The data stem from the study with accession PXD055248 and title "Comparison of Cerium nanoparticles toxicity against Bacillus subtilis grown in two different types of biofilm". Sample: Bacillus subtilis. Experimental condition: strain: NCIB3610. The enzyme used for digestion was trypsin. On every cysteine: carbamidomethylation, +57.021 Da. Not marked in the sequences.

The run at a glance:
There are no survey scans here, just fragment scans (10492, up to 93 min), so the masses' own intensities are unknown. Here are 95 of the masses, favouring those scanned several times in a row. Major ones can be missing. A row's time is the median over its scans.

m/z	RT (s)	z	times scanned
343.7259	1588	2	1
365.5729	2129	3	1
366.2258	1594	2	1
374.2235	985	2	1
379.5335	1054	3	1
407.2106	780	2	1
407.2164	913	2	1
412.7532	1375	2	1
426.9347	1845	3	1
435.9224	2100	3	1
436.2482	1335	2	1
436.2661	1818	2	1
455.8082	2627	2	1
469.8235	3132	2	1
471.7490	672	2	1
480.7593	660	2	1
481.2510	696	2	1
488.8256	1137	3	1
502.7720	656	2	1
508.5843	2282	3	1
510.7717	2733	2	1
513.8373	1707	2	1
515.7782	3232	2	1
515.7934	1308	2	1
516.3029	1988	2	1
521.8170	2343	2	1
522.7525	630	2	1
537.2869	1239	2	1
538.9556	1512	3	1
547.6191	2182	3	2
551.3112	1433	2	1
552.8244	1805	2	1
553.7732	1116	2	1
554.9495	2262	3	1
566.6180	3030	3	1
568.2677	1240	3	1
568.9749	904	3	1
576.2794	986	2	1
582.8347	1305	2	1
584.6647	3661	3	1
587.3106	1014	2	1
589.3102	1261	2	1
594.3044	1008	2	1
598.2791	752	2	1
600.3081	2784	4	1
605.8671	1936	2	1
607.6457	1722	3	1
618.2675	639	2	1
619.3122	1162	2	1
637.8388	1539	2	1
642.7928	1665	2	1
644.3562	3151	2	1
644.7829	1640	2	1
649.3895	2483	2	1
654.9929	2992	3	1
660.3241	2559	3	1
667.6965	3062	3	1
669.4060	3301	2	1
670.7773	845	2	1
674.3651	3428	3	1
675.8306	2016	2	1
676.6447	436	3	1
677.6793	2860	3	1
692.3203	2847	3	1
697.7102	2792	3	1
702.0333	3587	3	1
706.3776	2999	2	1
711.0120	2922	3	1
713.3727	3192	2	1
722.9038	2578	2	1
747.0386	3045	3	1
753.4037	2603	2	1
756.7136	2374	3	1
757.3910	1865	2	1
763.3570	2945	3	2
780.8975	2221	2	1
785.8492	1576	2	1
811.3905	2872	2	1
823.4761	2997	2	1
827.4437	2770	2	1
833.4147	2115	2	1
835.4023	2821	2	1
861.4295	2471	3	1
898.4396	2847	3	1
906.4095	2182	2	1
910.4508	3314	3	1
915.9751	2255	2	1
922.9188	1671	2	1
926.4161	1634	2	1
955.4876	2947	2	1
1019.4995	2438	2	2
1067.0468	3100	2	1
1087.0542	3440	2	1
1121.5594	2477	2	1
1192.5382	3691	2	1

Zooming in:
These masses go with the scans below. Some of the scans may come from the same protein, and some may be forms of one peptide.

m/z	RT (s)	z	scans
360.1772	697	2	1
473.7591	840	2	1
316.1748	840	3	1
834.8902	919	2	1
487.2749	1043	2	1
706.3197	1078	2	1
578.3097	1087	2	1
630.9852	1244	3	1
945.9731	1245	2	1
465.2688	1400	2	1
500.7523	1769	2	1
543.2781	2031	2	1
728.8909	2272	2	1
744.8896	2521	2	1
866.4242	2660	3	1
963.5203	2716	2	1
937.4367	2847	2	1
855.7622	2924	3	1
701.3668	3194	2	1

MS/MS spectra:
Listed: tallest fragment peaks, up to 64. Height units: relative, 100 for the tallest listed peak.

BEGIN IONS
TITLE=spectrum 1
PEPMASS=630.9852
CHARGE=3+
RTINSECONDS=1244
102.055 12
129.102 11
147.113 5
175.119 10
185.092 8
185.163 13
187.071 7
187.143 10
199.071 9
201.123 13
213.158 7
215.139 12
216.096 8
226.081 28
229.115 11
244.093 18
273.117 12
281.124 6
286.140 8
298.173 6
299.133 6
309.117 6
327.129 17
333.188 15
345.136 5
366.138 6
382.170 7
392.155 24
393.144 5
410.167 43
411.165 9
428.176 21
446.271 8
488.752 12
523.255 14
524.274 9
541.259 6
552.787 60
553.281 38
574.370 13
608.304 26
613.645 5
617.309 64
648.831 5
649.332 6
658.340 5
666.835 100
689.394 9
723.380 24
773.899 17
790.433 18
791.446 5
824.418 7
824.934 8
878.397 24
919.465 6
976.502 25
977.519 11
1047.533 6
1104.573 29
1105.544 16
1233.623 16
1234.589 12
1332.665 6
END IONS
Peptide: ENTTIVEGAGETDKISAR
Posterior probability: 99%
From: Chaperonin GroEL (groEL, P28598)
Ions assigned:
  102.055 a1
  175.119 y1
  185.163 internal IV-CO
  187.071 internal EG
  187.143 internal TI-CO
  201.123 internal IS
  213.158 internal IV
  215.139 internal TI
  216.096 a2
  226.081 b2-H2O
  229.115 internal VE
  244.093 b2
  286.140 internal VEG
  327.129 b3-H2O
  333.188 y3
  345.136 b3
  428.176 b4-H2O
  446.271 y4
  488.752 y9²⁺
  524.274 y10²⁺
  541.259 b5-H2O
  552.787 y11²⁺
  574.370 y5
  608.304 y12-H2O²⁺
  617.309 y12²⁺
  658.340 b6
  666.835 y13²⁺
  689.394 y6
  723.380 y14²⁺
  773.899 y15²⁺
  790.433 y7
  824.418 y16²⁺
  976.502 y9
  1047.533 y10
  1104.573 y11
  1233.623 y12
  1332.665 y13

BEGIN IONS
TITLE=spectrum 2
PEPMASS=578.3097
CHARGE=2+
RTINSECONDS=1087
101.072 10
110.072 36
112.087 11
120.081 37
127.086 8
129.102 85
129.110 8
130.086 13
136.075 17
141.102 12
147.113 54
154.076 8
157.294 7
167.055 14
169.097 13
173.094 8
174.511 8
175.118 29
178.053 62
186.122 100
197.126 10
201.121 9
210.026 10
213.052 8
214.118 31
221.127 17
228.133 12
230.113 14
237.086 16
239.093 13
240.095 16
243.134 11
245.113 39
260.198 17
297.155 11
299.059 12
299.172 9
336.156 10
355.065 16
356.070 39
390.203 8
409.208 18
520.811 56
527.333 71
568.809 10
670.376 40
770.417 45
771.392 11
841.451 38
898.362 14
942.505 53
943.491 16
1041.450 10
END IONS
Peptide: NVTAGAN(deam)PVGVR
Posterior probability: 85%
From: Chaperonin GroEL (groEL, P28598)
Ions assigned:
  112.087 immonium R-NH3
  175.118 y1
  186.122 a2
  214.118 b2
  230.113 internal TAG
  297.155 b3-H2O
  527.333 y5
  770.417 y8
  841.451 y9
  942.505 y10

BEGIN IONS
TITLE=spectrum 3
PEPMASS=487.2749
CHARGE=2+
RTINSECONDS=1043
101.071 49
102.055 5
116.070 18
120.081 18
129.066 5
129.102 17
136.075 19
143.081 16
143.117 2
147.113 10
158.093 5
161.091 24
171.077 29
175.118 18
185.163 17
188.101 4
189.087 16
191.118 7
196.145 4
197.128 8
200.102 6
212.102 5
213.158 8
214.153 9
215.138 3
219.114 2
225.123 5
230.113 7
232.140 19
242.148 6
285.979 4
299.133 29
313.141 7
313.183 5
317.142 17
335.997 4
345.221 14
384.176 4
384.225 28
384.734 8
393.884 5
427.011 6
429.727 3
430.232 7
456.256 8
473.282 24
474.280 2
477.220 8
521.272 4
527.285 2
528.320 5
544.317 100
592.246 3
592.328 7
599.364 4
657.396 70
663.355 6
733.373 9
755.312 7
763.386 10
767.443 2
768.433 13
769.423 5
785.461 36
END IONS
Peptide: STQIAQLGR
Posterior probability: 99%
From: Chaperonin GroEL (groEL, P28598)
Ions assigned:
  101.071 immonium Q
  158.093 y1-NH3
  161.091 a2
  171.077 b2-H2O
  175.118 y1
  189.087 b2
  200.102 internal AQ
  212.102 internal TQ-H2O
  214.153 internal QI-CO
  230.113 internal TQ
  232.140 y2
  242.148 internal QI
  299.133 b3-H2O
  313.183 internal QIA
  317.142 b3
  345.221 y3
  430.232 b4
  456.256 y4-NH3
  473.282 y4
  527.285 y5-NH3
  544.317 y5
  657.396 y6
  768.433 y7-NH3
  785.461 y7

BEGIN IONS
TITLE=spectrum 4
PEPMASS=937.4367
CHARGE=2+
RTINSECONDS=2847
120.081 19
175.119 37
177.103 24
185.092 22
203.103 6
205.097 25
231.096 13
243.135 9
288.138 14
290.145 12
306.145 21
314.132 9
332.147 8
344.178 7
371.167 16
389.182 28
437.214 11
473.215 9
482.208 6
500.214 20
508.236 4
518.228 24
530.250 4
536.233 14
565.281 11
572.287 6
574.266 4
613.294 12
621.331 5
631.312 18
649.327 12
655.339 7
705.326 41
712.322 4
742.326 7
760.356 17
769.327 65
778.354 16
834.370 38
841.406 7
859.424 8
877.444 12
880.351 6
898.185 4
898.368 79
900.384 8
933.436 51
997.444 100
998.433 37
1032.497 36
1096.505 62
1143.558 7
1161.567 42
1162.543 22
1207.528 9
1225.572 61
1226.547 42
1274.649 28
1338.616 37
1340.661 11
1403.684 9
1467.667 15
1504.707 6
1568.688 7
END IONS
Peptide: GFTTELEVVEGM(ox)QFDR
Posterior probability: 99%
From: Chaperonin GroEL (groEL, P28598)
Ions assigned:
  120.081 immonium F
  175.119 y1
  177.103 a2
  185.092 internal TT-H2O
  203.103 internal TT
  205.097 b2
  231.096 internal TE
  243.135 internal EL
  288.138 b3-H2O
  290.145 y2
  306.145 b3
  314.132 internal TTE-H2O
  332.147 internal TTE
  389.182 b4-H2O
  437.214 y3
  508.236 a5
  518.228 b5-H2O
  536.233 b5
  565.281 y4
  631.312 b6-H2O
  649.327 b6
  705.326 y6-CH4SO
  712.322 y5
  760.356 b7-H2O
  769.327 y6
  778.354 b7
  834.370 y7-CH4SO
  859.424 b8-H2O
  877.444 b8
  880.351 y7-H2O
  898.368 y7
  933.436 y8-CH4SO
  997.444 y8
  1096.505 y9
  1162.543 b11
  1207.528 y10-H2O
  1225.572 y10
  1338.616 y11
  1403.684 y12-CH4SO
  1467.667 y12

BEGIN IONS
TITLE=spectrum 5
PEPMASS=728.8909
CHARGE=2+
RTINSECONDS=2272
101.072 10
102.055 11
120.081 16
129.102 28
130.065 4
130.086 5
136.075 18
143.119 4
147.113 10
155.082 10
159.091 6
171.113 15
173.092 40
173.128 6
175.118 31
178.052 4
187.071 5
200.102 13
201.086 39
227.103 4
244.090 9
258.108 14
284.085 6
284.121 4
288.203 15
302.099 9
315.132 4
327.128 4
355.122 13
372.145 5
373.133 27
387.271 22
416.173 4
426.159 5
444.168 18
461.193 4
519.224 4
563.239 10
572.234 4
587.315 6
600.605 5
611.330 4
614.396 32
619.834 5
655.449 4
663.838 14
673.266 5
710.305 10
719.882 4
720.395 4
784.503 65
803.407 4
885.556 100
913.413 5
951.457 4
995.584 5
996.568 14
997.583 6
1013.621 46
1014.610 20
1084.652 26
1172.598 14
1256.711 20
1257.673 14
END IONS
Peptide: AEGDAQTGINIVLR
Posterior probability: 99%
From: Chaperonin GroEL (groEL, P28598)
Ions assigned:
  101.072 immonium Q
  102.055 immonium E
  143.119 internal GI-CO
  171.113 internal GI
  173.092 a2
  175.118 y1
  187.071 internal EG
  200.102 internal AQ
  201.086 b2
  258.108 b3
  284.085 internal EGD-H2O
  288.203 y2
  302.099 internal EGD
  315.132 internal DAQ
  355.122 b4-H2O
  373.133 b4
  387.271 y3
  426.159 b5-H2O
  444.168 b5
  572.234 b6
  614.396 y5
  619.834 y12-H2O²⁺
  673.266 b7
  719.882 parent-H2O²⁺
  784.503 y7
  885.556 y8
  995.584 y9-H2O
  996.568 y9-NH3
  1013.621 y9
  1084.652 y10
  1256.711 y12

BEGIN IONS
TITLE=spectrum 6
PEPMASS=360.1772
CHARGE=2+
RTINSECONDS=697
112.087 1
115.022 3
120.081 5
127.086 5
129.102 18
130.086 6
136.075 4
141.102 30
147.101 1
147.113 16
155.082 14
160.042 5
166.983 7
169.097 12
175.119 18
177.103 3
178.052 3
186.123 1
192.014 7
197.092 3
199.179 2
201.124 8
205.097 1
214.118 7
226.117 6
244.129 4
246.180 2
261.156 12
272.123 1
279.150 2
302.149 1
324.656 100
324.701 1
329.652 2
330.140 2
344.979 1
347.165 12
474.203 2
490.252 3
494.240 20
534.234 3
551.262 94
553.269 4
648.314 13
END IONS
Peptide: APGFGDR
Posterior probability: 98%
From: Chaperonin GroEL (groEL, P28598)
Ions assigned:
  112.087 immonium R-NH3
  120.081 immonium F
  127.086 internal PG-CO
  141.102 a2
  155.082 internal PG
  169.097 b2
  175.119 y1
  177.103 internal GF-CO
  205.097 internal GF
  226.117 b3
  302.149 internal PGF
  324.656 y6²⁺
  330.140 y3-NH3
  347.165 y3
  494.240 y4
  534.234 y5-NH3
  551.262 y5
  648.314 y6

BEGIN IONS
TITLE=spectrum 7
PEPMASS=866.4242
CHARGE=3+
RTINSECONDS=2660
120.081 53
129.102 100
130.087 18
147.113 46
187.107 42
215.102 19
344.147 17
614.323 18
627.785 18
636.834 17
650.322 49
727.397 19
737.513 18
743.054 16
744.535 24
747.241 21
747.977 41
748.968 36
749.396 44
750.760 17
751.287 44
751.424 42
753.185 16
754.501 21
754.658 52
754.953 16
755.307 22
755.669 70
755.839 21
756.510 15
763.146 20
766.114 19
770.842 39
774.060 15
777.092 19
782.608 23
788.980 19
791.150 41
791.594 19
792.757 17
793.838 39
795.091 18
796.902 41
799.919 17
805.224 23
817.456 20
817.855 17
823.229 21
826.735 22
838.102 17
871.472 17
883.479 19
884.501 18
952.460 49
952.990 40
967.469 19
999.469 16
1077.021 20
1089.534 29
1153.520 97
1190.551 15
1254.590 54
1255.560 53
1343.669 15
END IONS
Peptide: LKNEEIGVGFNAATGEW(diox)VNM(ox)IEK
Posterior probability: 90%
From: Chaperonin GroEL (groEL, P28598)
Ions assigned:
  120.081 immonium F
  129.102 y1-H2O
  130.087 y1-NH3
  147.113 y1
  614.323 b5
  627.785 y10²⁺
  636.834 b12²⁺
  650.322 y5
  727.397 b6
  749.396 y6
  755.839 y13²⁺
  883.479 b8
  967.469 y7
  1153.520 y9
  1254.590 y10
  1343.669 b13

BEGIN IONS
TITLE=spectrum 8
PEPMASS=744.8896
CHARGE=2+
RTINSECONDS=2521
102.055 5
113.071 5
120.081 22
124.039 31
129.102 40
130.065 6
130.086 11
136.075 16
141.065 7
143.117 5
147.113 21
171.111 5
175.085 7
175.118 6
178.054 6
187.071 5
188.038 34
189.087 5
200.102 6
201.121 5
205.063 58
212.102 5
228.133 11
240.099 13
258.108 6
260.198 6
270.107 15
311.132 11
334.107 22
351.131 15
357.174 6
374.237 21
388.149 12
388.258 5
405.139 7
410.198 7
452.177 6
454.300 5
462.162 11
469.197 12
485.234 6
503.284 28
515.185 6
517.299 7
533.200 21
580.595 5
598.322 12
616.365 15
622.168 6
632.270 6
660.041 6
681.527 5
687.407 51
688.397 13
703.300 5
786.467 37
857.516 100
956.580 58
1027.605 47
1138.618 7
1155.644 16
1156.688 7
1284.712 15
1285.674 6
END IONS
Peptide: GM(ox)EQAVAVAIENLK
Posterior probability: 99%
From: Chaperonin GroEL (groEL, P28598)
Ions assigned:
  102.055 immonium E
  129.102 y1-H2O
  130.086 y1-NH3
  141.065 b2-CH4SO
  143.117 internal AV-CO
  147.113 y1
  171.111 internal AV
  200.102 internal QA
  205.063 b2
  228.133 internal NL
  240.099 internal EQ-H2O
  258.108 internal EQ
  260.198 y2
  270.107 b3-CH4SO
  334.107 b3
  357.174 internal IEN
  374.237 y3
  462.162 b4
  503.284 y4
  515.185 b5-H2O
  533.200 b5
  616.365 y5
  632.270 b6
  687.407 y6
  703.300 b7
  786.467 y7
  857.516 y8
  956.580 y9
  1027.605 y10
  1284.712 y12

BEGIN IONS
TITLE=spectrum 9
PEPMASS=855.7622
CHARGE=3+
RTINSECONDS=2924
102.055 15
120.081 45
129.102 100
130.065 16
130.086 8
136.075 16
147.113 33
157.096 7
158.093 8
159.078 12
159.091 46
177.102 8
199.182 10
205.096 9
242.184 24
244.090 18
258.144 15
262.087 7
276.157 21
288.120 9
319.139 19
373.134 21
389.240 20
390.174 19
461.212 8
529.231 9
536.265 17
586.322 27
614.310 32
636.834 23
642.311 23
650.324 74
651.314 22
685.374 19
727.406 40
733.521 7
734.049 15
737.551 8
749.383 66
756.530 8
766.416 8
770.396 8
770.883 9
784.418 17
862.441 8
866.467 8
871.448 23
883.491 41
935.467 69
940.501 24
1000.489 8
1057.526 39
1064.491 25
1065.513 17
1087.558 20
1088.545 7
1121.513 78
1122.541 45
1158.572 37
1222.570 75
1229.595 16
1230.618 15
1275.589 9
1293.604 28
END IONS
Relative to scan 7, this peptide measures about 31.99 Da lighter. Recurring here: that scan's b5, b6, b8, b12²⁺, y1, y5 and y6. Shifted by that mass: scan 7's y7 to 935.467, y9 to 1121.513.
Peptide: LKNEEIGVGFNAATGEWVNM(ox)IEK
Posterior probability: 99%
From: Chaperonin GroEL (groEL, P28598)
Ions assigned:
  102.055 immonium E
  120.081 immonium F
  129.102 y1-H2O
  130.086 y1-NH3
  147.113 y1
  157.096 internal GV
  159.078 internal TG
  159.091 immonium W
  177.102 internal GF-CO
  205.096 internal GF
  242.184 b2
  244.090 internal NE
  258.144 y2-H2O
  276.157 y2
  288.120 internal TGE
  319.139 internal GFN
  373.134 internal NEE
  389.240 y3
  390.174 internal GFNA
  536.265 y4
  586.322 a5
  614.310 b5
  636.834 b12²⁺
  650.324 y5
  727.406 b6
  749.383 y6
  766.416 b7-H2O
  784.418 b7
  866.467 b8-NH3
  883.491 b8
  935.467 y7
  940.501 b9
  1057.526 y9-CH4SO
  1064.491 y8
  1087.558 b10
  1121.513 y9
  1158.572 y10-CH4SO
  1222.570 y10
  1275.589 y11-H2O
  1293.604 y11

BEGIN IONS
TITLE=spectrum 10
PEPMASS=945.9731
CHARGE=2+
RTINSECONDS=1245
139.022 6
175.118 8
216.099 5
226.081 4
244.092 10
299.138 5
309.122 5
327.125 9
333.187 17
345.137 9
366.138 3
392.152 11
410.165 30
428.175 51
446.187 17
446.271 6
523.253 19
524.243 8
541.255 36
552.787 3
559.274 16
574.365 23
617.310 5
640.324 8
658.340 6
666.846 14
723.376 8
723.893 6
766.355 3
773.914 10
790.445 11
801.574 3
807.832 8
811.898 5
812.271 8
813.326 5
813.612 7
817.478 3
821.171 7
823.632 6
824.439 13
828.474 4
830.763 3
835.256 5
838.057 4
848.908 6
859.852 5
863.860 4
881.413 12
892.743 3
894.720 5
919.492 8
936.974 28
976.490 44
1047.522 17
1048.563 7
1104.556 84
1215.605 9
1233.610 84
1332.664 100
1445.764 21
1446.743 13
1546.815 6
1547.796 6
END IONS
The same neutral mass as scan 1, in a different charge state and at about the same time. Recurring here: scan 1's y11, y11²⁺, y12, y12²⁺, y13, y13²⁺, y14²⁺ and y15²⁺.
Peptide: ENTTIVEGAGETDKISAR
Posterior probability: 99%
From: Chaperonin GroEL (groEL, P28598)
Ions assigned:
  175.118 y1
  216.099 a2
  226.081 b2-H2O
  244.092 b2
  327.125 b3-H2O
  333.187 y3
  345.137 b3
  428.175 b4-H2O
  446.187 b4
  446.271 y4
  541.255 b5-H2O
  552.787 y11²⁺
  559.274 b5
  574.365 y5
  617.310 y12²⁺
  640.324 b6-H2O
  658.340 b6
  666.846 y13²⁺
  723.376 y14²⁺
  773.914 y15²⁺
  790.445 y7
  824.439 y16²⁺
  919.492 y8
  936.974 parent-H2O²⁺
  976.490 y9
  1104.556 y11
  1215.605 y12-H2O
  1233.610 y12
  1332.664 y13
  1445.764 y14
  1546.815 y15

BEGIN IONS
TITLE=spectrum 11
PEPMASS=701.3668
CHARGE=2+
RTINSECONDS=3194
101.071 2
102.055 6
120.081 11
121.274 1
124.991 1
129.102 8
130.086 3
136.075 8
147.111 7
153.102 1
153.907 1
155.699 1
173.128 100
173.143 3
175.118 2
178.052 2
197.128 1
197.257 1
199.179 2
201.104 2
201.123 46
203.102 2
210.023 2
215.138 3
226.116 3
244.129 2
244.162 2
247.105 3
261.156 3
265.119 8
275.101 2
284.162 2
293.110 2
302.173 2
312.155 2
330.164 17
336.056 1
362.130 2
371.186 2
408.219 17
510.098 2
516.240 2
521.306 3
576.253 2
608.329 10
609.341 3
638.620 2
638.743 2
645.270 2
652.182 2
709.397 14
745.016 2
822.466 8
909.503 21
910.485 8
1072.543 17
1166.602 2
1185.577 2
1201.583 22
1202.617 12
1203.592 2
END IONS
Peptide: SIEYSLTSIFNK
Posterior probability: 99%
From: Transcriptional regulatory protein ComA (comA, P14204)
Ions assigned:
  102.055 immonium E
  120.081 immonium F
  129.102 y1-H2O
  130.086 y1-NH3
  136.075 immonium Y
  147.111 y1
  173.128 a2
  197.128 internal LT-H2O
  201.123 b2
  215.138 internal LT
  244.129 y2-NH3
  261.156 y2
  265.119 internal EY-CO
  275.101 internal EY-H2O
  293.110 internal EY
  302.173 a3
  312.155 b3-H2O
  330.164 b3
  408.219 y3
  521.306 y4
  608.329 y5
  709.397 y6
  822.466 y7
  909.503 y8
  1072.543 y9
  1201.583 y10

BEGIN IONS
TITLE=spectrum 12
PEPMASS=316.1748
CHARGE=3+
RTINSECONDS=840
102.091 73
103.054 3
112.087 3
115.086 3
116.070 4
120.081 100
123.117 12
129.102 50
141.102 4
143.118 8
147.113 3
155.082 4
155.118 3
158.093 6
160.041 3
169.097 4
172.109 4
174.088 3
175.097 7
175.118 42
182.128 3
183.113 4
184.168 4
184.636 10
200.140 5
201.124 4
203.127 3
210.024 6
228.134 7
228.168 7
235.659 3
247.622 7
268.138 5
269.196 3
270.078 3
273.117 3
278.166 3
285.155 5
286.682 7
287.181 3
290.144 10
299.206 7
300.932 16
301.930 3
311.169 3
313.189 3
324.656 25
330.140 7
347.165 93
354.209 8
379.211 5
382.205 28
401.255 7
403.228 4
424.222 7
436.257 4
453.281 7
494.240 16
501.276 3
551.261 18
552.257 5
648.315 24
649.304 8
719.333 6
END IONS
Against scan 6, this peptide measures about 227.16 Da heavier. Recurring here: that scan's y1, y3, y4, y5, y6 and y6²⁺. Shifted by that mass: scan 6's b3 to 453.281 (b5 here).
Peptide: VKAPGFGDR
Posterior probability: 99%
From: Chaperonin GroEL (groEL, P28598)
Ions assigned:
  112.087 immonium R-NH3
  120.081 immonium F
  141.102 b3-H2O²⁺
  155.082 internal PG
  158.093 y1-NH3
  169.097 internal AP
  174.088 y3²⁺
  175.118 y1
  200.140 internal KA
  228.168 b2
  247.622 y4²⁺
  273.117 y2-NH3
  290.144 y2
  299.206 b3
  324.656 y6²⁺
  330.140 y3-NH3
  347.165 y3
  354.209 internal KAPG
  424.222 y8²⁺
  436.257 b5-NH3
  453.281 b5
  494.240 y4
  551.261 y5
  648.315 y6
  719.333 y7

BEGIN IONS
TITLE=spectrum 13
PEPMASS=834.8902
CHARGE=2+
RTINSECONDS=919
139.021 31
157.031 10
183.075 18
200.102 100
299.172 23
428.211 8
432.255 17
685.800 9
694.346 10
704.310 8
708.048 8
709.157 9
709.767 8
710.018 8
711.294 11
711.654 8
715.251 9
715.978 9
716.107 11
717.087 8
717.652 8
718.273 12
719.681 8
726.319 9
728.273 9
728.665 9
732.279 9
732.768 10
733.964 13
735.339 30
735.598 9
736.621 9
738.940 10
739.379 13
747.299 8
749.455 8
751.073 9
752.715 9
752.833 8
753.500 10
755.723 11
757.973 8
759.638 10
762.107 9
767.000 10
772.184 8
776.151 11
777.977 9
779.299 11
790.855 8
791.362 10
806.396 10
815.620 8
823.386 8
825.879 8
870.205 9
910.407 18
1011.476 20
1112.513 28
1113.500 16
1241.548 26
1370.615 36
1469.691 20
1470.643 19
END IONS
Peptide: AQVEETTSEFDREK
Posterior probability: 99%
From: Chaperonin GroEL (groEL, P28598)
Ions assigned:
  183.075 b2-NH3
  200.102 b2
  299.172 b3
  428.211 b4
  432.255 y3
  685.800 y11²⁺
  694.346 y5
  735.339 y12²⁺
  752.833 b13-H2O²⁺
  790.855 y13-NH3²⁺
  791.362 y13-NH3²⁺+i
  823.386 y6
  825.879 parent-H2O²⁺
  1011.476 y8
  1112.513 y9
  1241.548 y10
  1370.615 y11
  1469.691 y12

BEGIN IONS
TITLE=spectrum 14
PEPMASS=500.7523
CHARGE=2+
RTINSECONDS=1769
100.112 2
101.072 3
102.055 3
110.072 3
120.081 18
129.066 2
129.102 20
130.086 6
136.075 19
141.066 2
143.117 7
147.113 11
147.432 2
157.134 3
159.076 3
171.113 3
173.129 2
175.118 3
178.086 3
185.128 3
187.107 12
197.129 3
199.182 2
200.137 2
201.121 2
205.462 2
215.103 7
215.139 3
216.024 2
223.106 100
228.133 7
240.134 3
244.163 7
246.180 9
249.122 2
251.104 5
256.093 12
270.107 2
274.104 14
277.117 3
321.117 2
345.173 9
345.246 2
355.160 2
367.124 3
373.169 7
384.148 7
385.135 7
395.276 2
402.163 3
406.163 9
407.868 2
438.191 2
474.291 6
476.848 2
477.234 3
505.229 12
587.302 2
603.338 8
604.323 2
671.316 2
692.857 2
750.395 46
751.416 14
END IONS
Peptide: SYFEEVVK
Posterior probability: 99%
From: Uncharacterized ABC transporter extracellular-binding protein YurO (yurO, O32156)
Ions assigned:
  102.055 immonium E
  120.081 immonium F
  129.102 y1-H2O
  130.086 y1-NH3
  136.075 immonium Y
  147.113 y1
  223.106 a2
  246.180 y2
  249.122 internal FE-CO
  251.104 b2
  277.117 internal FE
  345.246 y3
  406.163 internal FEE
  474.291 y4
  505.229 internal FEEV
  603.338 y5
  750.395 y6

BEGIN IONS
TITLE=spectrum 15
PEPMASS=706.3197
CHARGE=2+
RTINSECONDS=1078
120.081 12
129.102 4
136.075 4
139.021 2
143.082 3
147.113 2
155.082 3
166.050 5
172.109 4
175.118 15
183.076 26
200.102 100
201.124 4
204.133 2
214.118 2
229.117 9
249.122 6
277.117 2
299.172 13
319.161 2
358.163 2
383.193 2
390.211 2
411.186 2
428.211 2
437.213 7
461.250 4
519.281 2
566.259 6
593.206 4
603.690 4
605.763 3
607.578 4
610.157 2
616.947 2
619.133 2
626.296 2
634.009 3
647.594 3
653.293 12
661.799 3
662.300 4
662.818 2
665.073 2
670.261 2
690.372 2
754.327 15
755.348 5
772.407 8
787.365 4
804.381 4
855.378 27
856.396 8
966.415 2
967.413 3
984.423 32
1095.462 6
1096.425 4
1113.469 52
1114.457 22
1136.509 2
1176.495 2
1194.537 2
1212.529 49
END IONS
Against scan 13, the neutral mass is about 257.14 Da lighter. The peaks in common include scan 13's b2, b3 and b4. Shifted by that mass: scan 13's y3 to 175.118 (y1 here), y5 to 437.213 (y3 here), y6 to 566.259 (y4 here), y8 to 754.327 (y6 here), y9 to 855.378 (y7 here).
Peptide: AQVEETTSEFDR
Posterior probability: 99%
From: Chaperonin GroEL (groEL, P28598)
Ions assigned:
  120.081 immonium F
  172.109 a2
  175.118 y1
  183.076 b2-NH3
  200.102 b2
  201.124 internal VE-CO
  229.117 internal VE
  249.122 internal EF-CO
  277.117 internal EF
  299.172 b3
  411.186 b4-NH3
  428.211 b4
  437.213 y3
  566.259 y4
  653.293 y5
  661.799 y11-H2O²⁺
  662.300 y11-NH3²⁺
  754.327 y6
  855.378 y7
  966.415 y8-H2O
  967.413 y8-NH3
  984.423 y8
  1095.462 y9-H2O
  1096.425 y9-NH3
  1113.469 y9
  1194.537 y10-H2O
  1212.529 y10

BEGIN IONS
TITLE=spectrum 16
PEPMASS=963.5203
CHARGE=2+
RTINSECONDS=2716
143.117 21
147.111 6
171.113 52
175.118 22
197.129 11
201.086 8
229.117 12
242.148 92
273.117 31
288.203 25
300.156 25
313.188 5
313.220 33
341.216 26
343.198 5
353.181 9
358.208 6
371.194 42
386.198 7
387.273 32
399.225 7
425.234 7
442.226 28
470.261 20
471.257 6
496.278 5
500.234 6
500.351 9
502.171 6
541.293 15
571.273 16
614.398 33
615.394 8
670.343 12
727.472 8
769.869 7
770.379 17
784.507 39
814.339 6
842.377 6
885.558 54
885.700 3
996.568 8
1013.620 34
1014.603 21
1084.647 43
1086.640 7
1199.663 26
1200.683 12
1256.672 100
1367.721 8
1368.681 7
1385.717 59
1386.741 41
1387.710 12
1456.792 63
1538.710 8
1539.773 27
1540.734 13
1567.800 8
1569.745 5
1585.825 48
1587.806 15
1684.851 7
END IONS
Compared with scan 5, this peptide measures about 469.26 Da heavier. Shared peaks include that scan's y1, y2, y3, y5, y7, y8, y9 and y10. Shifted by that mass: scan 5's b2 to 670.343 (b7 here), b4 to 842.377 (b9 here).
Peptide: VAAVEAEGDAQTGINIVLR
Posterior probability: 99%
From: Chaperonin GroEL (groEL, P28598)
Ions assigned:
  143.117 a2
  171.113 b2
  175.118 y1
  201.086 internal EA
  229.117 internal VE
  242.148 b3
  288.203 y2
  300.156 internal AVE
  341.216 b4
  371.194 internal AAVE
  387.273 y3
  470.261 b5
  500.351 y4
  541.293 b6
  614.398 y5
  670.343 b7
  727.472 y6
  784.507 y7
  842.377 b9
  885.558 y8
  996.568 y9-NH3
  1013.620 y9
  1084.647 y10
  1199.663 y11
  1256.672 y12
  1367.721 y13-H2O
  1385.717 y13
  1456.792 y14
  1539.773 b16
  1567.800 y15-H2O
  1585.825 y15

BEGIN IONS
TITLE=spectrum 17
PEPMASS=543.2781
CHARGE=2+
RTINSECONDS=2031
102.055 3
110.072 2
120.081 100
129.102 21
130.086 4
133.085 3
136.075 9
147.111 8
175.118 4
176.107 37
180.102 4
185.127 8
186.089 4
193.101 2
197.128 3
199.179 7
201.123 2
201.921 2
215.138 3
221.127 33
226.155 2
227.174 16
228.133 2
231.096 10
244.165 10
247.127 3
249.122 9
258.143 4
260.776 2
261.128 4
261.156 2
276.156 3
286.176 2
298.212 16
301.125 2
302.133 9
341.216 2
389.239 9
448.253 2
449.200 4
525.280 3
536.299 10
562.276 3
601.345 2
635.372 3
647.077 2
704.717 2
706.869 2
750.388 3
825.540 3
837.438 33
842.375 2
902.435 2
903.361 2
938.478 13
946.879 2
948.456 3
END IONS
Peptide: FTSDVFLEK
Posterior probability: 99%
From: HPr-like protein Crh (crh, O06976)
Ions assigned:
  102.055 immonium E
  120.081 immonium F
  129.102 y1-H2O
  130.086 y1-NH3
  147.111 y1
  221.127 a2
  249.122 b2
  258.143 y2-H2O
  261.156 internal FL
  276.156 y2
  302.133 internal SDV
  389.239 y3
  449.200 internal SDVF
  536.299 y4
  635.372 y5
  750.388 y6
  837.438 y7
  938.478 y8

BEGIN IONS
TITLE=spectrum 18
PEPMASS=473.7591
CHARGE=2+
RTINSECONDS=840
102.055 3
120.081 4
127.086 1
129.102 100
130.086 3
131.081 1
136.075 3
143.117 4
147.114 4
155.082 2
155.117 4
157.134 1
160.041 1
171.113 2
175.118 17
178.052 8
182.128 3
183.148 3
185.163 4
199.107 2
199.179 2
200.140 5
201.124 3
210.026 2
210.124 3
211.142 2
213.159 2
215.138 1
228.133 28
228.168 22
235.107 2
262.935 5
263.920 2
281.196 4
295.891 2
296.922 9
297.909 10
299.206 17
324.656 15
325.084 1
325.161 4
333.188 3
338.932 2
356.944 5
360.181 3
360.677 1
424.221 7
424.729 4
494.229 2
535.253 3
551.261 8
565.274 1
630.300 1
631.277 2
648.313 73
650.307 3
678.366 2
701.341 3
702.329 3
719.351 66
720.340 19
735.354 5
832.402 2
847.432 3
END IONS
Same neutral mass as scan 12, at another charge and at about the same time. Shared peaks include scan 12's b2, b3, y1, y4, y5, y6, y6²⁺ and y8²⁺.
Peptide: VKAPGFGDR
Posterior probability: 99%
From: Chaperonin GroEL (groEL, P28598)
Ions assigned:
  120.081 immonium F
  127.086 internal PG-CO
  155.082 internal PG
  175.118 y1
  200.140 internal KA
  211.142 b2-NH3
  228.168 b2
  281.196 b3-H2O
  299.206 b3
  324.656 y6²⁺
  360.181 y7²⁺
  424.221 y8²⁺
  494.229 y4
  551.261 y5
  630.300 y6-H2O
  631.277 y6-NH3
  648.313 y6
  701.341 y7-H2O
  702.329 y7-NH3
  719.351 y7
  847.432 y8

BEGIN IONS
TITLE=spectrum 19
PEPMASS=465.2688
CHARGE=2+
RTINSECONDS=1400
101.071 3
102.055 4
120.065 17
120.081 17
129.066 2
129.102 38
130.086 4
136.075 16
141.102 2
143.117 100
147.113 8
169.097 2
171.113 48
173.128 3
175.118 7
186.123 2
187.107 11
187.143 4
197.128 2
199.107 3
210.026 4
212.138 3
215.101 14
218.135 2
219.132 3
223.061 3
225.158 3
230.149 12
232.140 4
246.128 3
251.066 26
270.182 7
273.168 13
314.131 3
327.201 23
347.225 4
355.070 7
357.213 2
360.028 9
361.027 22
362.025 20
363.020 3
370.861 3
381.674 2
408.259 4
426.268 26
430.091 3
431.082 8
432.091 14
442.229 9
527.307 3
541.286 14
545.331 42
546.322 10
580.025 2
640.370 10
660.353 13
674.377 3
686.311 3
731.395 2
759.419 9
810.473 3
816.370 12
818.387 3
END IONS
Peptide: GIVDPTKVT
Posterior probability: 98%
From: Chaperonin GroEL (groEL, P28598)
Ions assigned:
  102.055 y1-H2O
  120.065 y1
  143.117 a2
  171.113 b2
  219.132 y2
  270.182 b3
  273.168 y5²⁺
  314.131 internal DPT
  327.201 internal PTK
  347.225 y3
  426.268 internal PTKV
  442.229 internal DPTK
  545.331 y5
  660.353 y6
  759.419 y7
  810.473 b8

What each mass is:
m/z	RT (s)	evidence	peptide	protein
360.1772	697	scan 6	APGFGDR	groEL
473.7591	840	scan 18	VKAPGFGDR	groEL
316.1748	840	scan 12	VKAPGFGDR	groEL
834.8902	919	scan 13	AQVEETTSEFDREK	groEL
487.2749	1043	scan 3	STQIAQLGR	groEL
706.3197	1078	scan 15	AQVEETTSEFDR	groEL
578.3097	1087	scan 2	NVTAGAN(deam)PVGVR	groEL
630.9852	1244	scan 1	ENTTIVEGAGETDKISAR	groEL
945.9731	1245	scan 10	ENTTIVEGAGETDKISAR	groEL
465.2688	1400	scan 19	GIVDPTKVT	groEL
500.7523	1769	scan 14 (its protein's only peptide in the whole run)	SYFEEVVK	yurO (rests on one peptide)
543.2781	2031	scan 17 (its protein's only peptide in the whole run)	FTSDVFLEK	crh (rests on one peptide)
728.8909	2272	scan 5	AEGDAQTGINIVLR	groEL
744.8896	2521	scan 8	GM(ox)EQAVAVAIENLK	groEL
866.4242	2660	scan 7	LKNEEIGVGFNAATGEW(diox)VNM(ox)IEK	groEL
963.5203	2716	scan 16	VAAVEAEGDAQTGINIVLR	groEL
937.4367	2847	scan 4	GFTTELEVVEGM(ox)QFDR	groEL
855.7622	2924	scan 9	LKNEEIGVGFNAATGEWVNM(ox)IEK	groEL
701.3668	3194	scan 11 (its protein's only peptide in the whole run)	SIEYSLTSIFNK	comA (rests on one peptide)

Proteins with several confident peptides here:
- Scans 1, 2, 3, 4, 5, 6, 7, 8, 9, 10, 12, 13, 15, 16, 18 and 19: 13 peptides of Chaperonin GroEL (groEL, P28598). These scans cover residues 105-116, 118-131, 180-195, 274-282, 309-317, 326-343, 349-362, 424-442 and 466-497 of its 544 residues.